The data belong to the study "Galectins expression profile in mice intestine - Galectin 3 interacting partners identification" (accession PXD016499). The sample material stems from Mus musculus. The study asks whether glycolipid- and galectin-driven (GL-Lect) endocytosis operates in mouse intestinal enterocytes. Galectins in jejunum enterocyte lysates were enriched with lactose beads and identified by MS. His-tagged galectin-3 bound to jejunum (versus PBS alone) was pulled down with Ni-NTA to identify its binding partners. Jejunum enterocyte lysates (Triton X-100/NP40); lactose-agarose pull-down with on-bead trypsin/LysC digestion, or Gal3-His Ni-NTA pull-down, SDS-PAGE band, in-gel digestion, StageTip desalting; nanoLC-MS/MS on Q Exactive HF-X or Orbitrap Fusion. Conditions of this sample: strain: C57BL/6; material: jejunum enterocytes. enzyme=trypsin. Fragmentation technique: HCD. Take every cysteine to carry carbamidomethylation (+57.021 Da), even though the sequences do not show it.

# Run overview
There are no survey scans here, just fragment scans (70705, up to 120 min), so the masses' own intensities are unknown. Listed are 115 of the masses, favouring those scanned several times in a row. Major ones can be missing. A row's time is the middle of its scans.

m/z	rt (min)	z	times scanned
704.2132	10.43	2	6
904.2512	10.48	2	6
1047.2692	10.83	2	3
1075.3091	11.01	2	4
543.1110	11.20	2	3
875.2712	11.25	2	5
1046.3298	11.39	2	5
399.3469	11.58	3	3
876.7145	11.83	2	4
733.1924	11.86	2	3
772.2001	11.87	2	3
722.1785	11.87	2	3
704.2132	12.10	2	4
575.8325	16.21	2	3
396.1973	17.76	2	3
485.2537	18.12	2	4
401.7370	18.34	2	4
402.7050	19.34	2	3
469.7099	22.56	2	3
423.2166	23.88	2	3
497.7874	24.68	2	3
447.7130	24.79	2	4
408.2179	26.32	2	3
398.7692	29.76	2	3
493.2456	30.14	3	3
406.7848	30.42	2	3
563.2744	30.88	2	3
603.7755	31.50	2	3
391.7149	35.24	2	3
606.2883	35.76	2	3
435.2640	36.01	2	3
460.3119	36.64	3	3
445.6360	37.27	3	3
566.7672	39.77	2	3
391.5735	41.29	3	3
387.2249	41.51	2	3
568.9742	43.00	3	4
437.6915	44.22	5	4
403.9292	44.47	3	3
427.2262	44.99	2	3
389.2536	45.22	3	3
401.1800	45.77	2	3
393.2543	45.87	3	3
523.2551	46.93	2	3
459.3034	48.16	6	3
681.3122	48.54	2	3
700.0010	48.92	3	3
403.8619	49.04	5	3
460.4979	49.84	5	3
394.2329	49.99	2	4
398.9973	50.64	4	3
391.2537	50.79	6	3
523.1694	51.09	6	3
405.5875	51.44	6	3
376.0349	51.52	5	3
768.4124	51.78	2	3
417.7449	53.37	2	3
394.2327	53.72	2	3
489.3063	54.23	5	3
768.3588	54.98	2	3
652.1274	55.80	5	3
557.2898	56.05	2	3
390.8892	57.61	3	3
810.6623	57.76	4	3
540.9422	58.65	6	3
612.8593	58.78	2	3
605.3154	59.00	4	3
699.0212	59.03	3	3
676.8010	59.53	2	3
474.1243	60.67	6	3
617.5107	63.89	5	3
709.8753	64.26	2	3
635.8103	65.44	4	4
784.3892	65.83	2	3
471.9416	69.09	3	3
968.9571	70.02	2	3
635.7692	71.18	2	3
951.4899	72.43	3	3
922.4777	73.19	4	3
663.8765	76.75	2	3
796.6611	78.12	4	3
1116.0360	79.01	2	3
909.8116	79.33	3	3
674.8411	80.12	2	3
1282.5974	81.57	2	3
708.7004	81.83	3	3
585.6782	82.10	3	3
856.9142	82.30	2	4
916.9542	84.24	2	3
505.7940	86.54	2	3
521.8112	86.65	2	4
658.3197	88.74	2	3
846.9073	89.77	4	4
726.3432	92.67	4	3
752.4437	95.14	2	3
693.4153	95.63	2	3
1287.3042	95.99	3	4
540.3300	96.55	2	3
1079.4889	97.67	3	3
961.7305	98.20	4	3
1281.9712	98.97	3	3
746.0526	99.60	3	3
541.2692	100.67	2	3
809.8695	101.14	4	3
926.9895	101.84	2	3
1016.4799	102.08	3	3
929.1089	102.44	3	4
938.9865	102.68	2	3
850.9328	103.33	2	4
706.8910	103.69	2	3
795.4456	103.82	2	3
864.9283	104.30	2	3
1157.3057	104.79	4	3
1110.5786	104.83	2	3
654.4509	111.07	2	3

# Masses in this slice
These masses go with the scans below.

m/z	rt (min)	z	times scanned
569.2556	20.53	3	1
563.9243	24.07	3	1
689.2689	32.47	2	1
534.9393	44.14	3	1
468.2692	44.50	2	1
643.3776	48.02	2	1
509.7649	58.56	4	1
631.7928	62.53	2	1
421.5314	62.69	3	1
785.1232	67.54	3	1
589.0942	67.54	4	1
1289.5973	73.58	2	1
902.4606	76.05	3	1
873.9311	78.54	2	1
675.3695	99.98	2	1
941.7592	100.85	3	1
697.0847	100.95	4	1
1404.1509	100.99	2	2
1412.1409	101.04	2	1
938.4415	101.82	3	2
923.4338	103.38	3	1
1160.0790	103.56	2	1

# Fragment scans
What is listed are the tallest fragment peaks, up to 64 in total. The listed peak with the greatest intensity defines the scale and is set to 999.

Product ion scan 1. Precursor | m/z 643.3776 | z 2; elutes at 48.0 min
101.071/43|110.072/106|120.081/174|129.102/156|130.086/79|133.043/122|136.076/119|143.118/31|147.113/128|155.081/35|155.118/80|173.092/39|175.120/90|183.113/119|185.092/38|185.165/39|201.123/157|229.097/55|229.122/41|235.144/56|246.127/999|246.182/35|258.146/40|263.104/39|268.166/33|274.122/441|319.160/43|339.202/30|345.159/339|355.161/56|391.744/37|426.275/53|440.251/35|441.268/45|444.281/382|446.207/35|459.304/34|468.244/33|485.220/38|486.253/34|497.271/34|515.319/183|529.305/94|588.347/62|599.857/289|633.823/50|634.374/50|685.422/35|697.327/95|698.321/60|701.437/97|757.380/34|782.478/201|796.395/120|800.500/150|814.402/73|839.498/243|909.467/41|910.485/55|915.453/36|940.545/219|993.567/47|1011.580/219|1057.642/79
Sequence: EVSGIVLEVGRK (confidence 0.99)
Fragment matches:
101.071/43 (?)|110.072/106 (?)|120.081/174 (?)|129.102/156 (y1-H2O)|130.086/79 (y1-NH3)|133.043/122 (?)|136.076/119 (?)|143.118/31 (?)|147.113/128 (y1)|155.081/35 (?)|155.118/80 (?)|173.092/39 (?)|175.120/90 (?)|183.113/119 (?)|185.092/38 (?)|185.165/39 (?)|201.123/157 (a2)|229.097/55 (?)|229.122/41 (b2)|235.144/56 (?)|246.127/999 (?)|246.182/35 (?)|258.146/40 (?)|263.104/39 (?)|268.166/33 (?)|274.122/441 (?)|319.160/43 (?)|339.202/30 (?)|345.159/339 (?)|355.161/56 (b4-H2O)|391.744/37 (y7-H2O++)|426.275/53 (?)|440.251/35 (?)|441.268/45 (?)|444.281/382 (?)|446.207/35 (?)|459.304/34 (y4)|468.244/33 (b5-H2O)|485.220/38 (?)|486.253/34 (b5)|497.271/34 (?)|515.319/183 (?)|529.305/94 (?)|588.347/62 (y5)|599.857/289 (?)|633.823/50 (?)|634.374/50 (precursor-H2O++)|685.422/35 (?)|697.327/95 (?)|698.321/60 (?)|701.437/97 (y6)|757.380/34 (?)|782.478/201 (y7-H2O)|796.395/120 (?)|800.500/150 (y7)|814.402/73 (?)|839.498/243 (?)|909.467/41 (?)|910.485/55 (?)|915.453/36 (?)|940.545/219 (?)|993.567/47 (?)|1011.580/219 (?)|1057.642/79 (y10)
Probable second peptide in the scan: CLATGPGIAPTVK (2+), giving y2 246.18, b2 274.12, b3 345.16, y4 444.28, b4 446.21, y5 515.32, y7 685.42, y9 839.50, y10 940.55, y11 1011.58

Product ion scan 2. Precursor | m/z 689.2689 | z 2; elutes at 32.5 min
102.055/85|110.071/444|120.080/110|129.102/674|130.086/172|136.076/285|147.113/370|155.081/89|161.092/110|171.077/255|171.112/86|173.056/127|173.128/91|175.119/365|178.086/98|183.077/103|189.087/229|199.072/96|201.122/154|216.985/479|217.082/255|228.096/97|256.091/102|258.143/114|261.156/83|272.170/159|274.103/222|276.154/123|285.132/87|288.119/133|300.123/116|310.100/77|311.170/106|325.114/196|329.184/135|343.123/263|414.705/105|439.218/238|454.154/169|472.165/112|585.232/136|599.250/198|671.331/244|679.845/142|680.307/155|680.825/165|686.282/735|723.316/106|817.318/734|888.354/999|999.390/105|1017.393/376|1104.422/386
Sequence: GDTSEAMSCYEK (confidence 0.99)
Fragment matches:
102.055/85 (imm E)|110.071/444 (?)|120.080/110 (?)|129.102/674 (y1-H2O)|130.086/172 (y1-NH3)|136.076/285 (imm Y)|147.113/370 (y1)|155.081/89 (?)|161.092/110 (TS-CO internal)|171.077/255 (TS-H2O internal)|171.112/86 (?)|173.056/127 (b2)|173.128/91 (?)|175.119/365 (?)|178.086/98 (?)|183.077/103 (?)|189.087/229 (TS internal)|199.072/96 (DT-H2O internal)|201.122/154 (?)|216.985/479 (?)|217.082/255 (DT internal)|228.096/97 (?)|256.091/102 (b3-H2O)|258.143/114 (y2-H2O)|261.156/83 (?)|272.170/159 (?)|274.103/222 (b3)|276.154/123 (y2)|285.132/87 (?)|288.119/133 (SEA internal)|300.123/116 (?)|310.100/77 (?)|311.170/106 (?)|325.114/196 (?)|329.184/135 (?)|343.123/263 (b4-H2O)|414.705/105 (?)|439.218/238 (y3)|454.154/169 (?)|472.165/112 (b5-H2O)|585.232/136 (?)|599.250/198 (y4)|671.331/244 (?)|679.845/142 (?)|680.307/155 (?)|680.825/165 (?)|686.282/735 (y5)|723.316/106 (?)|817.318/734 (y6)|888.354/999 (y7)|999.390/105 (y8-H2O)|1017.393/376 (y8)|1104.422/386 (y9)

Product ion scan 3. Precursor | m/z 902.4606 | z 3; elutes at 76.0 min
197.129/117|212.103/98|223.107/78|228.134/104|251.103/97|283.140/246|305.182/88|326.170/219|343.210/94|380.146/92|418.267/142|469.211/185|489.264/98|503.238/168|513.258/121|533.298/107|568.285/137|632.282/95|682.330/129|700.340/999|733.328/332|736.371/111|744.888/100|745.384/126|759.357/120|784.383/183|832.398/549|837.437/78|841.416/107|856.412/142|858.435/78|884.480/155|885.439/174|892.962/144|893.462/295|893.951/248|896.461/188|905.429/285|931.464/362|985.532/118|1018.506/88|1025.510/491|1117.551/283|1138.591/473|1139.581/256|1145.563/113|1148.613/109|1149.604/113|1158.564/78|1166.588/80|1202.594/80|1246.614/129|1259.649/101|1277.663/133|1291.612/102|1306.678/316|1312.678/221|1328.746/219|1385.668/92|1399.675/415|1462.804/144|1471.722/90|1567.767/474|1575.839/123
Sequence: HFVSTQPVELPAPGQWVVTECPAR (confidence 0.90)
Fragment matches:
197.129/117 (PV internal)|212.103/98 (?)|223.107/78 (?)|228.134/104 (?)|251.103/97 (?)|283.140/246 (PGQ internal)|305.182/88 (?)|326.170/219 (PVE internal)|343.210/94 (y3)|380.146/92 (?)|418.267/142 (?)|469.211/185 (?)|489.264/98 (?)|503.238/168 (y4)|513.258/121 (b9++)|533.298/107 (?)|568.285/137 (PGQWV internal)|632.282/95 (y5)|682.330/129 (b6-H2O)|700.340/999 (b6)|733.328/332 (y6)|736.371/111 (?)|744.888/100 (?)|745.384/126 (?)|759.357/120 (?)|784.383/183 (y14++)|832.398/549 (y7)|837.437/78 (?)|841.416/107 (?)|856.412/142 (?)|858.435/78 (?)|884.480/155 (?)|885.439/174 (?)|892.962/144 (?)|893.462/295 (?)|893.951/248 (?)|896.461/188 (b8)|905.429/285 (?)|931.464/362 (y8)|985.532/118 (?)|1018.506/88 (?)|1025.510/491 (b9)|1117.551/283 (y9)|1138.591/473 (b10)|1139.581/256 (?)|1145.563/113 (?)|1148.613/109 (?)|1149.604/113 (?)|1158.564/78 (?)|1166.588/80 (?)|1202.594/80 (y22-NH3++)|1246.614/129 (?)|1259.649/101 (?)|1277.663/133 (?)|1291.612/102 (?)|1306.678/316 (b12)|1312.678/221 (?)|1328.746/219 (?)|1385.668/92 (?)|1399.675/415 (y12)|1462.804/144 (?)|1471.722/90 (?)|1567.767/474 (y14)|1575.839/123 (?)

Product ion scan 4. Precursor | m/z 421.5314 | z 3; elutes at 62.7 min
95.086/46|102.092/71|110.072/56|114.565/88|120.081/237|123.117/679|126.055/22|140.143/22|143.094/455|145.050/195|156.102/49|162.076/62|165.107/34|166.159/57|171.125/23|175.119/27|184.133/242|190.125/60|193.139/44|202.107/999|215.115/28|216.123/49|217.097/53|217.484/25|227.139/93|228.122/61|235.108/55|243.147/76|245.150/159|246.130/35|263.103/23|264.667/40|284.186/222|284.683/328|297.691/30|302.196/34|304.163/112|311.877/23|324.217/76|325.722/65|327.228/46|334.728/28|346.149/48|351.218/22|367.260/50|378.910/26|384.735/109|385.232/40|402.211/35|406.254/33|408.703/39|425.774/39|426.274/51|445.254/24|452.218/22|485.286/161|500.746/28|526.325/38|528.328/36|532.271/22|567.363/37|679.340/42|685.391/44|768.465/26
Sequence: FDPSHFLDER (confidence 0.90)
Fragment matches:
95.086/46 (?)|102.092/71 (?)|110.072/56 (imm H)|114.565/88 (?)|120.081/237 (imm F)|123.117/679 (?)|126.055/22 (?)|140.143/22 (?)|143.094/455 (?)|145.050/195 (?)|156.102/49 (?)|162.076/62 (?)|165.107/34 (?)|166.159/57 (?)|171.125/23 (?)|175.119/27 (y1)|184.133/242 (?)|190.125/60 (?)|193.139/44 (?)|202.107/999 (?)|215.115/28 (?)|216.123/49 (?)|217.097/53 (?)|217.484/25 (?)|227.139/93 (?)|228.122/61 (?)|235.108/55 (a2)|243.147/76 (?)|245.150/159 (?)|246.130/35 (?)|263.103/23 (b2)|264.667/40 (?)|284.186/222 (?)|284.683/328 (?)|297.691/30 (?)|302.196/34 (?)|304.163/112 (y2)|311.877/23 (?)|324.217/76 (?)|325.722/65 (?)|327.228/46 (?)|334.728/28 (?)|346.149/48 (?)|351.218/22 (?)|367.260/50 (?)|378.910/26 (?)|384.735/109 (?)|385.232/40 (?)|402.211/35 (?)|406.254/33 (?)|408.703/39 (y6++)|425.774/39 (?)|426.274/51 (?)|445.254/24 (?)|452.218/22 (y7++)|485.286/161 (?)|500.746/28 (y8++)|526.325/38 (?)|528.328/36 (?)|532.271/22 (y4)|567.363/37 (?)|679.340/42 (y5)|685.391/44 (?)|768.465/26 (?)

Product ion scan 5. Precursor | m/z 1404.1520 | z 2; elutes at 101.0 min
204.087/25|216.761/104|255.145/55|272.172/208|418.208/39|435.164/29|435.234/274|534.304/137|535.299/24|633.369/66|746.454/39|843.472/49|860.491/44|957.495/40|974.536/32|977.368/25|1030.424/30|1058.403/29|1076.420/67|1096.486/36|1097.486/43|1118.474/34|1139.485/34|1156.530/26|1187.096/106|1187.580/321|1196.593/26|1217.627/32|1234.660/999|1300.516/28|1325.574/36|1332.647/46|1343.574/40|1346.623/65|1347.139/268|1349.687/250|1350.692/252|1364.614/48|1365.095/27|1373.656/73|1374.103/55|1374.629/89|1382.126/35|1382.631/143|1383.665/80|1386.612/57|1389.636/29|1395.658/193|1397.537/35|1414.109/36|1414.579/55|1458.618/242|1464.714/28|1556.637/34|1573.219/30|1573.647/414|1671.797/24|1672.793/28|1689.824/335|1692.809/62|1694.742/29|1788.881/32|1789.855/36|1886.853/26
Sequence: unknown

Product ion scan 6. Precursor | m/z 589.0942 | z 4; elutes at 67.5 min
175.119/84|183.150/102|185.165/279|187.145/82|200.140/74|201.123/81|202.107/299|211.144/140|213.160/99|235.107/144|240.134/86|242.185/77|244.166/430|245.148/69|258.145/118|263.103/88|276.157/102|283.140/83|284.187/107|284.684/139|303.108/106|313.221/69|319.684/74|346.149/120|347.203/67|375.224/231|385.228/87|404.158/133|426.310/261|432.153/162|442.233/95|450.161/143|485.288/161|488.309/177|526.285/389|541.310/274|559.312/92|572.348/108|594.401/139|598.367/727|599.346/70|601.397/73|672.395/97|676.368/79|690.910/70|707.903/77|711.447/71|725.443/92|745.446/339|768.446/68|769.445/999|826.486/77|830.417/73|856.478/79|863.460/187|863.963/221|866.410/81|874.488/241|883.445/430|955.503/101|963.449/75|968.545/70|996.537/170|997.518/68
Sequence: ALKIPAMTIAKNAGVEGSLIVEK (confidence 0.99)
Fragment matches:
175.119/84 (?)|183.150/102 (?)|185.165/279 (?)|187.145/82 (?)|200.140/74 (?)|201.123/81 (?)|202.107/299 (?)|211.144/140 (?)|213.160/99 (?)|235.107/144 (?)|240.134/86 (?)|242.185/77 (?)|244.166/430 (?)|245.148/69 (?)|258.145/118 (y2-H2O)|263.103/88 (?)|276.157/102 (y2)|283.140/83 (?)|284.187/107 (?)|284.684/139 (?)|303.108/106 (?)|313.221/69 (b3)|319.684/74 (?)|346.149/120 (?)|347.203/67 (?)|375.224/231 (y3)|385.228/87 (?)|404.158/133 (?)|426.310/261 (b4)|432.153/162 (?)|442.233/95 (?)|450.161/143 (?)|485.288/161 (?)|488.309/177 (y4)|526.285/389 (?)|541.310/274 (?)|559.312/92 (?)|572.348/108 (?)|594.401/139 (b6)|598.367/727 (?)|599.346/70 (?)|601.397/73 (y5)|672.395/97 (y13++)|676.368/79 (?)|690.910/70 (b14++)|707.903/77 (y14++)|711.447/71 (?)|725.443/92 (b7)|745.446/339 (y7)|768.446/68 (?)|769.445/999 (?)|826.486/77 (b8)|830.417/73 (?)|856.478/79 (y8-H2O)|863.460/187 (?)|863.963/221 (?)|866.410/81 (?)|874.488/241 (y8)|883.445/430 (?)|955.503/101 (?)|963.449/75 (?)|968.545/70 (?)|996.537/170 (?)|997.518/68 (?)

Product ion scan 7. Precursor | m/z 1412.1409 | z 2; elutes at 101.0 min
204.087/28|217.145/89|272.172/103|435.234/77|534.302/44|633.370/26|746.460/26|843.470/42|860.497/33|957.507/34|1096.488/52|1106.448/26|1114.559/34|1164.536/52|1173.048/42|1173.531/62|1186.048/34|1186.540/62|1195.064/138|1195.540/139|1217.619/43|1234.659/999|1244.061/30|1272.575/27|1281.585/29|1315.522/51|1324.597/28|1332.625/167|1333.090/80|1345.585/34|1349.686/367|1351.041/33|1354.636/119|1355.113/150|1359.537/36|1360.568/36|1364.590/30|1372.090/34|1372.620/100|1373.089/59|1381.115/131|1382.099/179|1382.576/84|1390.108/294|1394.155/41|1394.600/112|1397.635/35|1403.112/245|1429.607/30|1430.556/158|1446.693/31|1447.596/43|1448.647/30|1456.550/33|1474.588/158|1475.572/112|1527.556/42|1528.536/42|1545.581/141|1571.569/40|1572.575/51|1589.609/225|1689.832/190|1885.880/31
Sequence: no peptide assigned

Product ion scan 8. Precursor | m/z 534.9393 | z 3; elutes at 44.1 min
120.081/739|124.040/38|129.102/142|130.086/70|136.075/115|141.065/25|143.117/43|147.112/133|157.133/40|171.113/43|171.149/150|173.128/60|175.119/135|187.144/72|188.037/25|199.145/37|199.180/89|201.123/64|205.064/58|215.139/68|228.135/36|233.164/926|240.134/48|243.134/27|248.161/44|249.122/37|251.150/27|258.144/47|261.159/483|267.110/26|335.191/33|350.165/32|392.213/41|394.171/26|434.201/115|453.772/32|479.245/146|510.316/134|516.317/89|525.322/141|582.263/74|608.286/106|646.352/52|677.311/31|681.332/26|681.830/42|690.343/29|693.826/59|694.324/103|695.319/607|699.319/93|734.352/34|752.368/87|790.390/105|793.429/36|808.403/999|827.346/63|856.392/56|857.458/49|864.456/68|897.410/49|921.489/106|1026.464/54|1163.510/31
Sequence: VVQLHEYSEELEK (confidence 0.90)
Fragment matches:
120.081/739 (?)|124.040/38 (?)|129.102/142 (y1-H2O)|130.086/70 (y1-NH3)|136.075/115 (imm Y)|141.065/25 (?)|143.117/43 (?)|147.112/133 (y1)|157.133/40 (?)|171.113/43 (?)|171.149/150 (a2)|173.128/60 (?)|175.119/135 (?)|187.144/72 (?)|188.037/25 (?)|199.145/37 (b2)|199.180/89 (?)|201.123/64 (?)|205.064/58 (?)|215.139/68 (?)|228.135/36 (?)|233.164/926 (?)|240.134/48 (?)|243.134/27 (?)|248.161/44 (?)|249.122/37 (?)|251.150/27 (?)|258.144/47 (y2-H2O)|261.159/483 (?)|267.110/26 (?)|335.191/33 (?)|350.165/32 (?)|392.213/41 (?)|394.171/26 (?)|434.201/115 (?)|453.772/32 (?)|479.245/146 (?)|510.316/134 (?)|516.317/89 (?)|525.322/141 (?)|582.263/74 (y9++)|608.286/106 (?)|646.352/52 (?)|677.311/31 (?)|681.332/26 (?)|681.830/42 (?)|690.343/29 (?)|693.826/59 (y11-H2O++)|694.324/103 (y11-NH3++)|695.319/607 (?)|699.319/93 (?)|734.352/34 (y6)|752.368/87 (y12++)|790.390/105 (?)|793.429/36 (?)|808.403/999 (?)|827.346/63 (?)|856.392/56 (?)|857.458/49 (?)|864.456/68 (?)|897.410/49 (y7)|921.489/106 (?)|1026.464/54 (y8)|1163.510/31 (y9)
Probable second peptide in the scan: FLLSESGSTK (2+), giving y2 248.16, b2 261.16, y3 335.19, y4 392.21, y5 479.25, y6 608.29, y7 695.32, y8 808.40, y9 921.49

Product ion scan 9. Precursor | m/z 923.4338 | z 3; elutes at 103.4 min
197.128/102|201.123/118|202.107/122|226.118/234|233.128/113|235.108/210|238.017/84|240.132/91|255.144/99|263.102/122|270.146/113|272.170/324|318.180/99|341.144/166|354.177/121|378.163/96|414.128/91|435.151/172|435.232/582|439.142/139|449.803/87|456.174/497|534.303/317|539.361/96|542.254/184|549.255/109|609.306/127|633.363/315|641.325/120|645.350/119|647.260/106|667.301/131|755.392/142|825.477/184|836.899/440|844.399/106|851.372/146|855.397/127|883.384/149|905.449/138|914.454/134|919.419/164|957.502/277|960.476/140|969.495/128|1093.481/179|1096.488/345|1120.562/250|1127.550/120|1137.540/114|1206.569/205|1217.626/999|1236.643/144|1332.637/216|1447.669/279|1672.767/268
Sequence: DFGDLSFTNVPQDDPYN(-17.03)NLVVYPR (confidence 0.35); or DFGDLSFTNVPQDDPYNN(-17.03)LVVYPR (confidence 0.35)
The site of the modification is ambiguous.
Fragment matches (top candidate):
197.128/102 (VP internal)|201.123/118 (LS internal)|202.107/122 (?)|226.118/234 (PQ internal)|233.128/113 (?)|235.108/210 (a2)|238.017/84 (?)|240.132/91 (?)|255.144/99 (y2-NH3)|263.102/122 (b2)|270.146/113 (?)|272.170/324 (y2)|318.180/99 (?)|341.144/166 (PQD internal)|354.177/121 (?)|378.163/96 (?)|414.128/91 (?)|435.151/172 (b4)|435.232/582 (y3)|439.142/139 (?)|449.803/87 (?)|456.174/497 (?)|534.303/317 (y4)|539.361/96 (?)|542.254/184 (?)|549.255/109 (?)|609.306/127 (y10++)|633.363/315 (y5)|641.325/120 (?)|645.350/119 (?)|647.260/106 (?)|667.301/131 (?)|755.392/142 (?)|825.477/184 (?)|836.899/440 (y14++)|844.399/106 (?)|851.372/146 (?)|855.397/127 (?)|883.384/149 (b8)|905.449/138 (?)|914.454/134 (?)|919.419/164 (?)|957.502/277 (y8)|960.476/140 (?)|969.495/128 (?)|1093.481/179 (?)|1096.488/345 (b10)|1120.562/250 (y9)|1127.550/120 (?)|1137.540/114 (?)|1206.569/205 (?)|1217.626/999 (y10)|1236.643/144 (?)|1332.637/216 (y11)|1447.669/279 (y12)|1672.767/268 (y14)

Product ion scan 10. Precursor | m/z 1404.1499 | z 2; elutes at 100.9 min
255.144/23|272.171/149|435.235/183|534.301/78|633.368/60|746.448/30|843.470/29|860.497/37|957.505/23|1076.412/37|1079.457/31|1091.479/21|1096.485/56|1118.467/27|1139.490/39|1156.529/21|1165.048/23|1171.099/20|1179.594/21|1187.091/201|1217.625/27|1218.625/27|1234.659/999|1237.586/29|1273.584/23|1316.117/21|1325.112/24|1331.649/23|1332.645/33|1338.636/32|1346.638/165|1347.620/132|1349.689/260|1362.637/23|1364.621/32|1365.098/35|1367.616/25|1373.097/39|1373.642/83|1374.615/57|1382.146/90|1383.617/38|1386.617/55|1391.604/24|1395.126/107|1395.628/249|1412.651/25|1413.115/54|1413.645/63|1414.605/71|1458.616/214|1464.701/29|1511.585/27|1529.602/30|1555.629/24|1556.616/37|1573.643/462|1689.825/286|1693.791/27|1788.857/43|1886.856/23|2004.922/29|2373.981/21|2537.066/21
Sequence: not identified

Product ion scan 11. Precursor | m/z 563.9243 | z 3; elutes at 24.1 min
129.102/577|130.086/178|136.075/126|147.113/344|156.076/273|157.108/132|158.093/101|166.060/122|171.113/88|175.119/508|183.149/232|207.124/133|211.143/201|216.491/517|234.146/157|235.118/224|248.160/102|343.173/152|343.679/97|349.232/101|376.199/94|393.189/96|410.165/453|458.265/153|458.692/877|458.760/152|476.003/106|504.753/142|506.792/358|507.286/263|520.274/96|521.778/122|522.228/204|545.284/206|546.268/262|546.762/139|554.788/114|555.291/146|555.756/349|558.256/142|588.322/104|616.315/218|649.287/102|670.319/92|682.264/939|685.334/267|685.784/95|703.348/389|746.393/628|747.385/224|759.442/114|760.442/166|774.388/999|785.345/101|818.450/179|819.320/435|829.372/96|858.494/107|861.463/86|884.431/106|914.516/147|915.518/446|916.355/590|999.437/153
Sequence: RYPAGASAPHCEMSR (confidence 0.99)
Fragment matches:
129.102/577 (?)|130.086/178 (?)|136.075/126 (imm Y)|147.113/344 (?)|156.076/273 (?)|157.108/132 (y1-H2O)|158.093/101 (y1-NH3)|166.060/122 (?)|171.113/88 (?)|175.119/508 (y1)|183.149/232 (?)|207.124/133 (PH-CO internal)|211.143/201 (?)|216.491/517 (?)|234.146/157 (?)|235.118/224 (PH internal)|248.160/102 (?)|343.173/152 (b7-H2O++)|343.679/97 (?)|349.232/101 (?)|376.199/94 (?)|393.189/96 (y3)|410.165/453 (y6++)|458.265/153 (?)|458.692/877 (y7++)|458.760/152 (?)|476.003/106 (?)|504.753/142 (b10++)|506.792/358 (?)|507.286/263 (?)|520.274/96 (?)|521.778/122 (?)|522.228/204 (y4)|545.284/206 (b5)|546.268/262 (?)|546.762/139 (?)|554.788/114 (?)|555.291/146 (?)|555.756/349 (?)|558.256/142 (precursor-NH3+++)|588.322/104 (a6)|616.315/218 (b6)|649.287/102 (b12++)|670.319/92 (?)|682.264/939 (y5)|685.334/267 (b7-H2O)|685.784/95 (?)|703.348/389 (b7)|746.393/628 (a8)|747.385/224 (?)|759.442/114 (?)|760.442/166 (?)|774.388/999 (b8)|785.345/101 (?)|818.450/179 (?)|819.320/435 (y6)|829.372/96 (?)|858.494/107 (?)|861.463/86 (?)|884.431/106 (?)|914.516/147 (?)|915.518/446 (?)|916.355/590 (?)|999.437/153 (?)

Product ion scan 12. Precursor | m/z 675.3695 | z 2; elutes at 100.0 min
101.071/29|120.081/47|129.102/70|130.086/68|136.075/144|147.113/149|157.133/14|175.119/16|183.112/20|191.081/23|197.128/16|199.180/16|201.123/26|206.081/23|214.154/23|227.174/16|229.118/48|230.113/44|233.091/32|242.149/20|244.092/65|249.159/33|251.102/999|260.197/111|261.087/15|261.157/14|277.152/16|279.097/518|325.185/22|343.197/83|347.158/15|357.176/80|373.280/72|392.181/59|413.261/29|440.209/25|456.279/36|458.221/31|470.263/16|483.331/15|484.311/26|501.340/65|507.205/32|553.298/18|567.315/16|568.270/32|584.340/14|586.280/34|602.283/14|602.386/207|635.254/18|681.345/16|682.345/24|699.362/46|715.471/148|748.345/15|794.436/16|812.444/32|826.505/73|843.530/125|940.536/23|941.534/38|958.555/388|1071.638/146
Sequence: DYLDQLTQILK (confidence 0.99)
Fragment matches:
101.071/29 (imm Q)|120.081/47 (?)|129.102/70 (y1-H2O)|130.086/68 (y1-NH3)|136.075/144 (imm Y)|147.113/149 (y1)|157.133/14 (?)|175.119/16 (?)|183.112/20 (?)|191.081/23 (?)|197.128/16 (?)|199.180/16 (IL-CO internal)|201.123/26 (LD-CO internal)|206.081/23 (?)|214.154/23 (QL-CO internal)|227.174/16 (IL internal)|229.118/48 (LD internal)|230.113/44 (TQ internal)|233.091/32 (?)|242.149/20 (QL internal)|244.092/65 (DQ internal)|249.159/33 (YL-CO internal)|251.102/999 (a2)|260.197/111 (y2)|261.087/15 (b2-H2O)|261.157/14 (?)|277.152/16 (YL internal)|279.097/518 (b2)|325.185/22 (QLT-H2O internal)|343.197/83 (QLT internal)|347.158/15 (?)|357.176/80 (LDQ internal)|373.280/72 (y3)|392.181/59 (b3)|413.261/29 (y7-H2O++)|440.209/25 (?)|456.279/36 (LTQI internal)|458.221/31 (DQLT internal)|470.263/16 (LDQL internal)|483.331/15 (y4-H2O)|484.311/26 (y4-NH3)|501.340/65 (y4)|507.205/32 (b4)|553.298/18 (?)|567.315/16 (?)|568.270/32 (?)|584.340/14 (?)|586.280/34 (?)|602.283/14 (?)|602.386/207 (y5)|635.254/18 (?)|681.345/16 (?)|682.345/24 (?)|699.362/46 (?)|715.471/148 (y6)|748.345/15 (b6)|794.436/16 (?)|812.444/32 (?)|826.505/73 (y7-NH3)|843.530/125 (y7)|940.536/23 (y8-H2O)|941.534/38 (y8-NH3)|958.555/388 (y8)|1071.638/146 (y9)

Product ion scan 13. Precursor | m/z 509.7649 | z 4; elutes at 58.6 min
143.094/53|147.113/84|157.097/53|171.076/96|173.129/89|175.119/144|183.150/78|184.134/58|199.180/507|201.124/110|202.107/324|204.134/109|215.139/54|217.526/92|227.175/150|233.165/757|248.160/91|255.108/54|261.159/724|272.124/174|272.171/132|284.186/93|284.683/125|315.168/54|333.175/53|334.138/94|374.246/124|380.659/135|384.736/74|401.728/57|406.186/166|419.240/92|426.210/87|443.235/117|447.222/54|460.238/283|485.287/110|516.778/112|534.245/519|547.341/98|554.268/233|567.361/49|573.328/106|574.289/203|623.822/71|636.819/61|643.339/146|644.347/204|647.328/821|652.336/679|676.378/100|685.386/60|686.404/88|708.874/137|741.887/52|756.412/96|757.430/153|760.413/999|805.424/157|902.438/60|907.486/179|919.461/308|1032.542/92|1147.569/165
Sequence: DRPGQPLFHLEHYIEGK (confidence 0.90)
Fragment matches:
143.094/53 (?)|147.113/84 (y1)|157.097/53 (?)|171.076/96 (?)|173.129/89 (?)|175.119/144 (?)|183.150/78 (?)|184.134/58 (?)|199.180/507 (?)|201.124/110 (?)|202.107/324 (?)|204.134/109 (y2)|215.139/54 (?)|217.526/92 (?)|227.175/150 (?)|233.165/757 (?)|248.160/91 (?)|255.108/54 (b2-NH3)|261.159/724 (?)|272.124/174 (?)|272.171/132 (?)|284.186/93 (?)|284.683/125 (?)|315.168/54 (y3-H2O)|333.175/53 (y3)|334.138/94 (?)|374.246/124 (?)|380.659/135 (?)|384.736/74 (?)|401.728/57 (?)|406.186/166 (?)|419.240/92 (?)|426.210/87 (b4)|443.235/117 (?)|447.222/54 (?)|460.238/283 (?)|485.287/110 (?)|516.778/112 (?)|534.245/519 (?)|547.341/98 (?)|554.268/233 (b5)|567.361/49 (?)|573.328/106 (?)|574.289/203 (?)|623.822/71 (?)|636.819/61 (y10++)|643.339/146 (?)|644.347/204 (?)|647.328/821 (?)|652.336/679 (?)|676.378/100 (?)|685.386/60 (?)|686.404/88 (?)|708.874/137 (?)|741.887/52 (y12++)|756.412/96 (?)|757.430/153 (?)|760.413/999 (?)|805.424/157 (?)|902.438/60 (?)|907.486/179 (?)|919.461/308 (?)|1032.542/92 (?)|1147.569/165 (?)
Probable second peptide in the scan: IIGVDINEEKFPR (3+), giving y1 175.12, b2 227.18, y2 272.17, y3 419.24, y5 676.38, y6 805.42, y7 919.46, y8 1032.54, y9 1147.57

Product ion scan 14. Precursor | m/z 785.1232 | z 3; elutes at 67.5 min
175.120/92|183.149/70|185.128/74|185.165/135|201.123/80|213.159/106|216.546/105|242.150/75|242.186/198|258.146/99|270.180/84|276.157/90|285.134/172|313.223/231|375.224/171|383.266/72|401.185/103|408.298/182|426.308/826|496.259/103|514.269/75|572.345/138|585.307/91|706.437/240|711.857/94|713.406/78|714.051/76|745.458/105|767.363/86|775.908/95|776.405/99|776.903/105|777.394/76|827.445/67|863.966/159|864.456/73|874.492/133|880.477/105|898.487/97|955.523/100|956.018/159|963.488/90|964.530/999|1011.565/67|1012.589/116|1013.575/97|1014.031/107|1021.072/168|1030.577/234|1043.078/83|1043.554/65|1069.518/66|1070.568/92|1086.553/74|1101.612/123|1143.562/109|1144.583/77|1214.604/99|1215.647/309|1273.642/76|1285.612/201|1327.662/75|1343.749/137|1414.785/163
The same neutral mass as scan 6, at another charge and at about the same time. Shared peaks include that scan's b3, b4, y2, y3 and y8.
Sequence: ALKIPAMTIAKNAGVEGSLIVEK (confidence 0.99)
Fragment matches:
175.120/92 (?)|183.149/70 (?)|185.128/74 (b2)|185.165/135 (IV-CO internal)|201.123/80 (SL internal)|213.159/106 (IV internal)|216.546/105 (?)|242.150/75 (?)|242.186/198 (LK internal)|258.146/99 (y2-H2O)|270.180/84 (?)|276.157/90 (y2)|285.134/172 (?)|313.223/231 (b3)|375.224/171 (y3)|383.266/72 (?)|401.185/103 (PAMT internal)|408.298/182 (b4-H2O)|426.308/826 (b4)|496.259/103 (?)|514.269/75 (PAMTI internal)|572.345/138 (?)|585.307/91 (PAMTIA internal)|706.437/240 (?)|711.857/94 (?)|713.406/78 (?)|714.051/76 (?)|745.458/105 (?)|767.363/86 (?)|775.908/95 (?)|776.405/99 (?)|776.903/105 (?)|777.394/76 (?)|827.445/67 (?)|863.966/159 (?)|864.456/73 (?)|874.492/133 (y8)|880.477/105 (y17++)|898.487/97 (?)|955.523/100 (y19-H2O++)|956.018/159 (y19-NH3++)|963.488/90 (?)|964.530/999 (y19++)|1011.565/67 (?)|1012.589/116 (?)|1013.575/97 (?)|1014.031/107 (?)|1021.072/168 (y20++)|1030.577/234 (y10)|1043.078/83 (?)|1043.554/65 (?)|1069.518/66 (?)|1070.568/92 (?)|1086.553/74 (?)|1101.612/123 (y11)|1143.562/109 (?)|1144.583/77 (?)|1214.604/99 (?)|1215.647/309 (y12)|1273.642/76 (?)|1285.612/201 (?)|1327.662/75 (?)|1343.749/137 (y13)|1414.785/163 (y14)

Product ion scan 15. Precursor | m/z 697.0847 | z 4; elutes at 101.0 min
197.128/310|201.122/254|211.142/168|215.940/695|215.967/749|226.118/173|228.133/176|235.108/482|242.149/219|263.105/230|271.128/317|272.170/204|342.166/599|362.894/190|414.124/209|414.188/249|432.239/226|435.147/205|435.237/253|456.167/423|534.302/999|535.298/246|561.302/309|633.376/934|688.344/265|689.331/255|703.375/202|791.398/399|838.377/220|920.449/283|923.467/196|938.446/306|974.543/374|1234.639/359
Sequence: DFGDLSFTNVPQDDPYNNLVVYPR (confidence 0.90)
Fragment matches:
197.128/310 (?)|201.122/254 (?)|211.142/168 (?)|215.940/695 (?)|215.967/749 (?)|226.118/173 (?)|228.133/176 (?)|235.108/482 (a2)|242.149/219 (?)|263.105/230 (b2)|271.128/317 (?)|272.170/204 (y2)|342.166/599 (?)|362.894/190 (?)|414.124/209 (?)|414.188/249 (?)|432.239/226 (?)|435.147/205 (b4)|435.237/253 (y3)|456.167/423 (?)|534.302/999 (y4)|535.298/246 (?)|561.302/309 (?)|633.376/934 (y5)|688.344/265 (?)|689.331/255 (?)|703.375/202 (?)|791.398/399 (?)|838.377/220 (?)|920.449/283 (?)|923.467/196 (?)|938.446/306 (?)|974.543/374 (y8)|1234.639/359 (y10)

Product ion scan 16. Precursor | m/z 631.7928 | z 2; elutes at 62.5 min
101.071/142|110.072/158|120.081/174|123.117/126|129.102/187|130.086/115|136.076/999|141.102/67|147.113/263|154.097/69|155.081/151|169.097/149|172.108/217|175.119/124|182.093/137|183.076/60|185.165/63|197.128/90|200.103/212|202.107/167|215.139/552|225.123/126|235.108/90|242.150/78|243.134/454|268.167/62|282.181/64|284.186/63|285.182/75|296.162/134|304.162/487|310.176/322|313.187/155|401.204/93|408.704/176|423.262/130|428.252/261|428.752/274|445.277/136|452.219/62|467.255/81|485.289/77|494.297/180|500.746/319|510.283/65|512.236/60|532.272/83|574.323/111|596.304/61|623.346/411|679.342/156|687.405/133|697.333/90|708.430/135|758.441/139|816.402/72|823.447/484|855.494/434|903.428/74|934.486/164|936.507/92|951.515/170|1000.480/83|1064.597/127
The same neutral mass as scan 4, in a different charge state and at about the same time. Recurring here: that scan's y1, y2, y4, y5, y6++, y7++ and y8++.
Sequence: FDPSHFLDER (confidence 0.99)
Fragment matches:
101.071/142 (?)|110.072/158 (imm H)|120.081/174 (imm F)|123.117/126 (?)|129.102/187 (?)|130.086/115 (?)|136.076/999 (?)|141.102/67 (?)|147.113/263 (?)|154.097/69 (?)|155.081/151 (?)|169.097/149 (?)|172.108/217 (?)|175.119/124 (y1)|182.093/137 (?)|183.076/60 (?)|185.165/63 (?)|197.128/90 (?)|200.103/212 (?)|202.107/167 (?)|215.139/552 (?)|225.123/126 (?)|235.108/90 (a2)|242.150/78 (?)|243.134/454 (?)|268.167/62 (?)|282.181/64 (?)|284.186/63 (?)|285.182/75 (?)|296.162/134 (?)|304.162/487 (y2)|310.176/322 (?)|313.187/155 (?)|401.204/93 (?)|408.704/176 (y6++)|423.262/130 (?)|428.252/261 (?)|428.752/274 (?)|445.277/136 (?)|452.219/62 (y7++)|467.255/81 (?)|485.289/77 (?)|494.297/180 (?)|500.746/319 (y8++)|510.283/65 (?)|512.236/60 (?)|532.272/83 (y4)|574.323/111 (?)|596.304/61 (?)|623.346/411 (?)|679.342/156 (y5)|687.405/133 (?)|697.333/90 (?)|708.430/135 (?)|758.441/139 (?)|816.402/72 (y6)|823.447/484 (?)|855.494/434 (?)|903.428/74 (y7)|934.486/164 (?)|936.507/92 (?)|951.515/170 (?)|1000.480/83 (y8)|1064.597/127 (?)
Probable second peptide in the scan: QALQDTLALYK (2+), giving y1 147.11, b2 200.10, y2 310.18, b3 313.19, y3 423.26, y4 494.30, y6 708.43, y8 951.52, y9 1064.60

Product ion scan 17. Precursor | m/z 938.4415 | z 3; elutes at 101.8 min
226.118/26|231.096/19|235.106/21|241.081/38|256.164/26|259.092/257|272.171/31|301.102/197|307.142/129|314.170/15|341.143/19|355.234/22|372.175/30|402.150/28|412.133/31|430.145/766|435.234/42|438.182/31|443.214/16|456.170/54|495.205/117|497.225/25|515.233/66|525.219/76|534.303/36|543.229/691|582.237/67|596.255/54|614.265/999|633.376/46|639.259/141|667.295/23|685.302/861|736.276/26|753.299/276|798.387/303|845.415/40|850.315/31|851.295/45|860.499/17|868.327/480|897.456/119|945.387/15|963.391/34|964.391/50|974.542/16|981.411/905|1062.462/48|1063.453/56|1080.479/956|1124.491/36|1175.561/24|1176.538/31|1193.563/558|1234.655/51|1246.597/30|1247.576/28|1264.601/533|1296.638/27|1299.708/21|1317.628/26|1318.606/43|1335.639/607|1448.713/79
Sequence: DFGDLS(+27.99)FTNVPQDDPYNNLVVYPR (confidence 0.20); or (+27.99)-DFGDLSFTNVPQDDPYNNLVVYPR (confidence 0.10)
The site of the modification is ambiguous.
Fragment matches (top candidate):
226.118/26 (?)|231.096/19 (?)|235.106/21 (a2)|241.081/38 (?)|256.164/26 (?)|259.092/257 (?)|272.171/31 (y2)|301.102/197 (?)|307.142/129 (?)|314.170/15 (?)|341.143/19 (?)|355.234/22 (?)|372.175/30 (?)|402.150/28 (?)|412.133/31 (?)|430.145/766 (?)|435.234/42 (y3)|438.182/31 (?)|443.214/16 (?)|456.170/54 (?)|495.205/117 (?)|497.225/25 (?)|515.233/66 (?)|525.219/76 (?)|534.303/36 (y4)|543.229/691 (?)|582.237/67 (?)|596.255/54 (?)|614.265/999 (?)|633.376/46 (y5)|639.259/141 (?)|667.295/23 (?)|685.302/861 (?)|736.276/26 (?)|753.299/276 (?)|798.387/303 (?)|845.415/40 (y14++)|850.315/31 (?)|851.295/45 (?)|860.499/17 (y7)|868.327/480 (?)|897.456/119 (?)|945.387/15 (?)|963.391/34 (?)|964.391/50 (?)|974.542/16 (y8)|981.411/905 (?)|1062.462/48 (?)|1063.453/56 (?)|1080.479/956 (?)|1124.491/36 (b10)|1175.561/24 (?)|1176.538/31 (?)|1193.563/558 (?)|1234.655/51 (y10)|1246.597/30 (?)|1247.576/28 (?)|1264.601/533 (?)|1296.638/27 (?)|1299.708/21 (?)|1317.628/26 (?)|1318.606/43 (?)|1335.639/607 (?)|1448.713/79 (?)

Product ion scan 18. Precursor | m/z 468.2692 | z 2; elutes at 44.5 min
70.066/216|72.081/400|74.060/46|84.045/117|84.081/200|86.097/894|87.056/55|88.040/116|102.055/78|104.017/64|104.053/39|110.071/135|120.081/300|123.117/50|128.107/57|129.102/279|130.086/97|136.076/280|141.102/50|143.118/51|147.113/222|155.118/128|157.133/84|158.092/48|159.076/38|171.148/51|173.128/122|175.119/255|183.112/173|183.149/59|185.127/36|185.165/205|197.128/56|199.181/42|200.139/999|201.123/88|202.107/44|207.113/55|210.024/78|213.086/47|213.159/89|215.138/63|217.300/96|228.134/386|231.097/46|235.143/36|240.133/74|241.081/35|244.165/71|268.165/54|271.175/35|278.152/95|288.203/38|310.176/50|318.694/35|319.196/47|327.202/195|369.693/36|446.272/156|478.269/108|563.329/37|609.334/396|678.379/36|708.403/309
Sequence: NLVYGTIR (confidence 0.99)
Fragment matches:
70.066/216 (?)|72.081/400 (imm V)|74.060/46 (imm T)|84.045/117 (?)|84.081/200 (?)|86.097/894 (imm L/I)|87.056/55 (a1)|88.040/116 (?)|102.055/78 (?)|104.017/64 (?)|104.053/39 (?)|110.071/135 (?)|120.081/300 (?)|123.117/50 (?)|128.107/57 (?)|129.102/279 (?)|130.086/97 (?)|136.076/280 (imm Y)|141.102/50 (?)|143.118/51 (?)|147.113/222 (?)|155.118/128 (?)|157.133/84 (?)|158.092/48 (y1-NH3)|159.076/38 (GT internal)|171.148/51 (?)|173.128/122 (?)|175.119/255 (y1)|183.112/173 (?)|183.149/59 (?)|185.127/36 (?)|185.165/205 (LV-CO internal)|197.128/56 (TI-H2O internal)|199.181/42 (?)|200.139/999 (a2)|201.123/88 (?)|202.107/44 (?)|207.113/55 (?)|210.024/78 (?)|213.086/47 (?)|213.159/89 (LV internal)|215.138/63 (TI internal)|217.300/96 (?)|228.134/386 (b2)|231.097/46 (?)|235.143/36 (?)|240.133/74 (?)|241.081/35 (?)|244.165/71 (?)|268.165/54 (?)|271.175/35 (y2-NH3)|278.152/95 (?)|288.203/38 (y2)|310.176/50 (b3-NH3)|318.694/35 (?)|319.196/47 (?)|327.202/195 (b3)|369.693/36 (?)|446.272/156 (y4)|478.269/108 (?)|563.329/37 (?)|609.334/396 (y5)|678.379/36 (?)|708.403/309 (y6)

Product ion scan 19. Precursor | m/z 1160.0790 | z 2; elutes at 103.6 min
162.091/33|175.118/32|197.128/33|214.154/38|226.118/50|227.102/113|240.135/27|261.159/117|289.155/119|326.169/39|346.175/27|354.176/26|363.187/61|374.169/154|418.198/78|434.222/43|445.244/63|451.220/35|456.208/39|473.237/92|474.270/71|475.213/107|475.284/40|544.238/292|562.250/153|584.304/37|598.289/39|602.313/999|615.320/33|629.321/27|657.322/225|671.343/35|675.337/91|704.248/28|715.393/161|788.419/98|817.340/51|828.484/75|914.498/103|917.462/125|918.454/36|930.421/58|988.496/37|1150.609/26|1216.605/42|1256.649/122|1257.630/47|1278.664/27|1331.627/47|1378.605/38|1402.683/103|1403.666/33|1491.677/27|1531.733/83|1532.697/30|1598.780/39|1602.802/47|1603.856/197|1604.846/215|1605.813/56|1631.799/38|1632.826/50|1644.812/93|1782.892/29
Sequence: NFFQALDNLPNLQELNICR (confidence 0.35)
Fragment matches:
162.091/33 (?)|175.118/32 (y1)|197.128/33 (?)|214.154/38 (?)|226.118/50 (?)|227.102/113 (?)|240.135/27 (?)|261.159/117 (?)|289.155/119 (?)|326.169/39 (?)|346.175/27 (?)|354.176/26 (?)|363.187/61 (?)|374.169/154 (?)|418.198/78 (?)|434.222/43 (?)|445.244/63 (?)|451.220/35 (?)|456.208/39 (?)|473.237/92 (?)|474.270/71 (?)|475.213/107 (?)|475.284/40 (?)|544.238/292 (?)|562.250/153 (?)|584.304/37 (?)|598.289/39 (?)|602.313/999 (?)|615.320/33 (?)|629.321/27 (?)|657.322/225 (?)|671.343/35 (?)|675.337/91 (?)|704.248/28 (?)|715.393/161 (?)|788.419/98 (?)|817.340/51 (?)|828.484/75 (?)|914.498/103 (?)|917.462/125 (?)|918.454/36 (?)|930.421/58 (?)|988.496/37 (?)|1150.609/26 (?)|1216.605/42 (?)|1256.649/122 (y10)|1257.630/47 (?)|1278.664/27 (?)|1331.627/47 (?)|1378.605/38 (?)|1402.683/103 (?)|1403.666/33 (?)|1491.677/27 (?)|1531.733/83 (?)|1532.697/30 (?)|1598.780/39 (y13)|1602.802/47 (?)|1603.856/197 (?)|1604.846/215 (?)|1605.813/56 (?)|1631.799/38 (?)|1632.826/50 (?)|1644.812/93 (b14)|1782.892/29 (y15)

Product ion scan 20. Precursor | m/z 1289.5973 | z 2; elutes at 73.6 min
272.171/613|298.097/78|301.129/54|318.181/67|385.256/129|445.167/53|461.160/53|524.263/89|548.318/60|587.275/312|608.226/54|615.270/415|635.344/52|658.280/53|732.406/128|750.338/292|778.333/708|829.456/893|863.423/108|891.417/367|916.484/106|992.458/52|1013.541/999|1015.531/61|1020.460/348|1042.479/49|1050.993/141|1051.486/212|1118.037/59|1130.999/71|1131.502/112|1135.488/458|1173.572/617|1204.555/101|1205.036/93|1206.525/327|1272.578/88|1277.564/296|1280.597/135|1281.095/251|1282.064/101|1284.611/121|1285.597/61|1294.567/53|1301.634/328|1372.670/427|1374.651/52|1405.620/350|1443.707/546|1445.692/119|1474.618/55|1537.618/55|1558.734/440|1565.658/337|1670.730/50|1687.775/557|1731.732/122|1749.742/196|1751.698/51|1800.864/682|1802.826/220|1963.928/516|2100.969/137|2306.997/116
Sequence: GIFCHYLEDAAQCPSPPSYIPR (confidence 0.99)
Fragment matches:
272.171/613 (y2)|298.097/78 (CH internal)|301.129/54 (HY internal)|318.181/67 (b3)|385.256/129 (y3)|445.167/53 (FCH internal)|461.160/53 (CHY internal)|524.263/89 (?)|548.318/60 (y4)|587.275/312 (a5)|608.226/54 (FCHY internal)|615.270/415 (b5)|635.344/52 (y5)|658.280/53 (?)|732.406/128 (y6)|750.338/292 (a6)|778.333/708 (b6)|829.456/893 (y7)|863.423/108 (a7)|891.417/367 (b7)|916.484/106 (y8)|992.458/52 (?)|1013.541/999 (y9)|1015.531/61 (?)|1020.460/348 (b8)|1042.479/49 (y18-NH3++)|1050.993/141 (y18++)|1051.486/212 (y18++ M+1)|1118.037/59 (?)|1130.999/71 (y19++)|1131.502/112 (y19++ M+1)|1135.488/458 (b9)|1173.572/617 (y10)|1204.555/101 (y20++)|1205.036/93 (?)|1206.525/327 (b10)|1272.578/88 (?)|1277.564/296 (b11)|1280.597/135 (precursor-H2O++)|1281.095/251 (precursor-NH3++)|1282.064/101 (?)|1284.611/121 (y11-NH3)|1285.597/61 (?)|1294.567/53 (?)|1301.634/328 (y11)|1372.670/427 (y12)|1374.651/52 (?)|1405.620/350 (b12)|1443.707/546 (y13)|1445.692/119 (?)|1474.618/55 (?)|1537.618/55 (?)|1558.734/440 (y14)|1565.658/337 (b13)|1670.730/50 (y15-NH3)|1687.775/557 (y15)|1731.732/122 (b15-H2O)|1749.742/196 (b15)|1751.698/51 (?)|1800.864/682 (y16)|1802.826/220 (?)|1963.928/516 (y17)|2100.969/137 (y18)|2306.997/116 (b20)

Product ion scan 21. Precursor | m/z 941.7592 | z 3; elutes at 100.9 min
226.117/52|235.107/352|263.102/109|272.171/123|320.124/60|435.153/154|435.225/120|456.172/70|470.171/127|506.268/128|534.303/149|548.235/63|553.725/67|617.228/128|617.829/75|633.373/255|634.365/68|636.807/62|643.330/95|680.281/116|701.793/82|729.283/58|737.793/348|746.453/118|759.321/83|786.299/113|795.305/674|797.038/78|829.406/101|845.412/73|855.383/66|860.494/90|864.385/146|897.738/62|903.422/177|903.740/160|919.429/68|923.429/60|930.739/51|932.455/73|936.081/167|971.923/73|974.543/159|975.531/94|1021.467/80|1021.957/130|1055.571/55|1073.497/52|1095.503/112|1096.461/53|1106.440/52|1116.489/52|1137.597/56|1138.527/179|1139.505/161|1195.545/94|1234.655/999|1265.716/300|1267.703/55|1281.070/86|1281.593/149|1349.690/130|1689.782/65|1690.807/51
Relative to scan 15, the neutral mass is about 37.95 Da heavier. Shared peaks include that scan's b2, b4, y2, y4, y5, y8 and y10.
Sequence: DFGDLSFTNVPQDDPYNNLVVYPR, carrying a potassium ion in place of a proton (+37.956 Da) at an undetermined site (confidence 0.90)
Fragment matches:
226.117/52 (PQ internal)|235.107/352 (a2)|263.102/109 (b2)|272.171/123 (y2)|320.124/60 (b3)|435.153/154 (b4)|435.225/120 (?)|456.172/70 (?)|470.171/127 (?)|506.268/128 (?)|534.303/149 (y4)|548.235/63 (b5)|553.725/67 (?)|617.228/128 (?)|617.829/75 (y10++)|633.373/255 (y5)|634.365/68 (?)|636.807/62 (?)|643.330/95 (?)|680.281/116 (?)|701.793/82 (?)|729.283/58 (?)|737.793/348 (?)|746.453/118 (y6)|759.321/83 (?)|786.299/113 (?)|795.305/674 (?)|797.038/78 (?)|829.406/101 (?)|845.412/73 (?)|855.383/66 (y14-H2O++)|860.494/90 (y7)|864.385/146 (y14++)|897.738/62 (?)|903.422/177 (y23+++)|903.740/160 (?)|919.429/68 (?)|923.429/60 (?)|930.739/51 (?)|932.455/73 (?)|936.081/167 (precursor-NH3+++)|971.923/73 (?)|974.543/159 (y8)|975.531/94 (?)|1021.467/80 (y17++)|1021.957/130 (?)|1055.571/55 (?)|1073.497/52 (?)|1095.503/112 (?)|1096.461/53 (?)|1106.440/52 (?)|1116.489/52 (?)|1137.597/56 (y9)|1138.527/179 (y19++)|1139.505/161 (?)|1195.545/94 (?)|1234.655/999 (y10)|1265.716/300 (?)|1267.703/55 (?)|1281.070/86 (y22++)|1281.593/149 (?)|1349.690/130 (y11)|1689.782/65 (?)|1690.807/51 (?)

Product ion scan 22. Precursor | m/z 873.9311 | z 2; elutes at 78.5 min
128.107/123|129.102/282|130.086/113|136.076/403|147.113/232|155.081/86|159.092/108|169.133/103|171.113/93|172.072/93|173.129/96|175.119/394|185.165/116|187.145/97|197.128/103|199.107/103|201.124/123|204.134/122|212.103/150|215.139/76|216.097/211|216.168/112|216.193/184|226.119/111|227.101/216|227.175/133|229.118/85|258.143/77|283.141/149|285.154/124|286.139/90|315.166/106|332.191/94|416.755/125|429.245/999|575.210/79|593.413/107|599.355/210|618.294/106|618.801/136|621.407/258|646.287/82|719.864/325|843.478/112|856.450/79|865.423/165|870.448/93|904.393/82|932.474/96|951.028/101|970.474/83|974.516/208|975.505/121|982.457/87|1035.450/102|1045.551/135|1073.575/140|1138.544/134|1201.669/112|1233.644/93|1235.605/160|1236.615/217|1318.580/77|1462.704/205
Sequence: (+42.01)-KDCEVVMMIGLPGAGK (confidence 0.75); or K(+42.01)DCEVVMMIGLPGAGK (confidence 0.10)
The site of the modification is ambiguous.
Fragment matches (top candidate):
128.107/123 (?)|129.102/282 (y1-H2O)|130.086/113 (y1-NH3)|136.076/403 (?)|147.113/232 (y1)|155.081/86 (?)|159.092/108 (?)|169.133/103 (?)|171.113/93 (b1)|172.072/93 (?)|173.129/96 (?)|175.119/394 (?)|185.165/116 (?)|187.145/97 (?)|197.128/103 (?)|199.107/103 (?)|201.124/123 (?)|204.134/122 (y2)|212.103/150 (?)|215.139/76 (?)|216.097/211 (?)|216.168/112 (?)|216.193/184 (?)|226.119/111 (PGA internal)|227.101/216 (?)|227.175/133 (?)|229.118/85 (?)|258.143/77 (a2)|283.141/149 (PGAG internal)|285.154/124 (?)|286.139/90 (b2)|315.166/106 (y4-NH3)|332.191/94 (y4)|416.755/125 (?)|429.245/999 (y5)|575.210/79 (b4)|593.413/107 (?)|599.355/210 (y7)|618.294/106 (?)|618.801/136 (?)|621.407/258 (?)|646.287/82 (?)|719.864/325 (?)|843.478/112 (y9)|856.450/79 (?)|865.423/165 (precursor-NH3++)|870.448/93 (?)|904.393/82 (b7)|932.474/96 (?)|951.028/101 (?)|970.474/83 (?)|974.516/208 (y10)|975.505/121 (?)|982.457/87 (?)|1035.450/102 (?)|1045.551/135 (?)|1073.575/140 (y11)|1138.544/134 (?)|1201.669/112 (?)|1233.644/93 (?)|1235.605/160 (?)|1236.615/217 (?)|1318.580/77 (?)|1462.704/205 (?)

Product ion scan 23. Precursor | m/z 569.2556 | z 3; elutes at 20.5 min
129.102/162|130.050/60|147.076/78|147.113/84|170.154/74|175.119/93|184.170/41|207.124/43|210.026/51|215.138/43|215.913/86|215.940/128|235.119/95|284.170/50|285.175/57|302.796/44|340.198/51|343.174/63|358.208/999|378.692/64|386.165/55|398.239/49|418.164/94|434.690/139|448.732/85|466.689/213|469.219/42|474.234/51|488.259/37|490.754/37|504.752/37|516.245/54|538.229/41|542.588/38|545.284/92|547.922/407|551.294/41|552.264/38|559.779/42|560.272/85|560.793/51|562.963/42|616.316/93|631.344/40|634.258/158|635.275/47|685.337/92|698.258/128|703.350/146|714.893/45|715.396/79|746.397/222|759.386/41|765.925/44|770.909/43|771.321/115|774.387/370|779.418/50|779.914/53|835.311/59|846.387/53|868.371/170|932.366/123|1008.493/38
Compared with scan 11, this peptide measures about 15.99 Da heavier. The peaks in common include scan 11's b5, b6, b7, b8, b10++ and y1. Moved by the same mass, divided by the ion's charge: that scan's y4 to 538.23, y5 to 698.26, y6 to 835.31, y6++ to 418.16, y7++ to 466.69.
Sequence: RYPAGASAPHCEM(+15.99)SR (confidence 0.99)
Fragment matches:
129.102/162 (?)|130.050/60 (?)|147.076/78 (?)|147.113/84 (?)|170.154/74 (?)|175.119/93 (y1)|184.170/41 (?)|207.124/43 (?)|210.026/51 (?)|215.138/43 (?)|215.913/86 (?)|215.940/128 (?)|235.119/95 (?)|284.170/50 (?)|285.175/57 (?)|302.796/44 (?)|340.198/51 (?)|343.174/63 (b7-H2O++)|358.208/999 (?)|378.692/64 (b8-H2O++)|386.165/55 (y6-CH4SO++)|398.239/49 (?)|418.164/94 (y6++)|434.690/139 (y7-CH4SO++)|448.732/85 (?)|466.689/213 (y7++)|469.219/42 (?)|474.234/51 (?)|488.259/37 (b4)|490.754/37 (?)|504.752/37 (b10++)|516.245/54 (?)|538.229/41 (y4)|542.588/38 (?)|545.284/92 (b5)|547.922/407 (precursor-CH4SO+++)|551.294/41 (?)|552.264/38 (?)|559.779/42 (?)|560.272/85 (?)|560.793/51 (?)|562.963/42 (?)|616.316/93 (b6)|631.344/40 (?)|634.258/158 (y5-CH4SO)|635.275/47 (?)|685.337/92 (b7-H2O)|698.258/128 (y5)|703.350/146 (b7)|714.893/45 (?)|715.396/79 (?)|746.397/222 (a8)|759.386/41 (?)|765.925/44 (?)|770.909/43 (?)|771.321/115 (y6-CH4SO)|774.387/370 (b8)|779.418/50 (?)|779.914/53 (?)|835.311/59 (y6)|846.387/53 (?)|868.371/170 (y7-CH4SO)|932.366/123 (y7)|1008.493/38 (b10)

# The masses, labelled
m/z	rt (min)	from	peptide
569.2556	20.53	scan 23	RYPAGASAPHCEM(+15.99)SR
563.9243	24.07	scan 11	RYPAGASAPHCEMSR
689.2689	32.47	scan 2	GDTSEAMSCYEK
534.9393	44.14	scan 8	VVQLHEYSEELEK
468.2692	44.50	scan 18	NLVYGTIR
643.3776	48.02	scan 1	EVSGIVLEVGRK
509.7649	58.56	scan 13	DRPGQPLFHLEHYIEGK
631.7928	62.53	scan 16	FDPSHFLDER
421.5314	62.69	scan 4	FDPSHFLDER
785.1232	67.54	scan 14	ALKIPAMTIAKNAGVEGSLIVEK
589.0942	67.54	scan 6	ALKIPAMTIAKNAGVEGSLIVEK
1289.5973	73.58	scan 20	GIFCHYLEDAAQCPSPPSYIPR
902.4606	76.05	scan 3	HFVSTQPVELPAPGQWVVTECPAR
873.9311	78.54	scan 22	(+42.01)-KDCEVVMMIGLPGAGK (site uncertain)
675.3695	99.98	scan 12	DYLDQLTQILK
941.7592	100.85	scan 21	DFGDLSFTNVPQDDPYNNLVVYPR + a potassium ion in place of a proton (+37.956 Da) (site open)
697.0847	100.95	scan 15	DFGDLSFTNVPQDDPYNNLVVYPR
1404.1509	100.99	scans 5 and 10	unknown
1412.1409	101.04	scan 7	unknown
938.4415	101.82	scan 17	DFGDLS(+27.99)FTNVPQDDPYNNLVVYPR (only a guess)
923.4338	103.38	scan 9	DFGDLSFTNVPQDDPYN(-17.03)NLVVYPR (only a guess)
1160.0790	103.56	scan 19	NFFQALDNLPNLQELNICR (only a guess)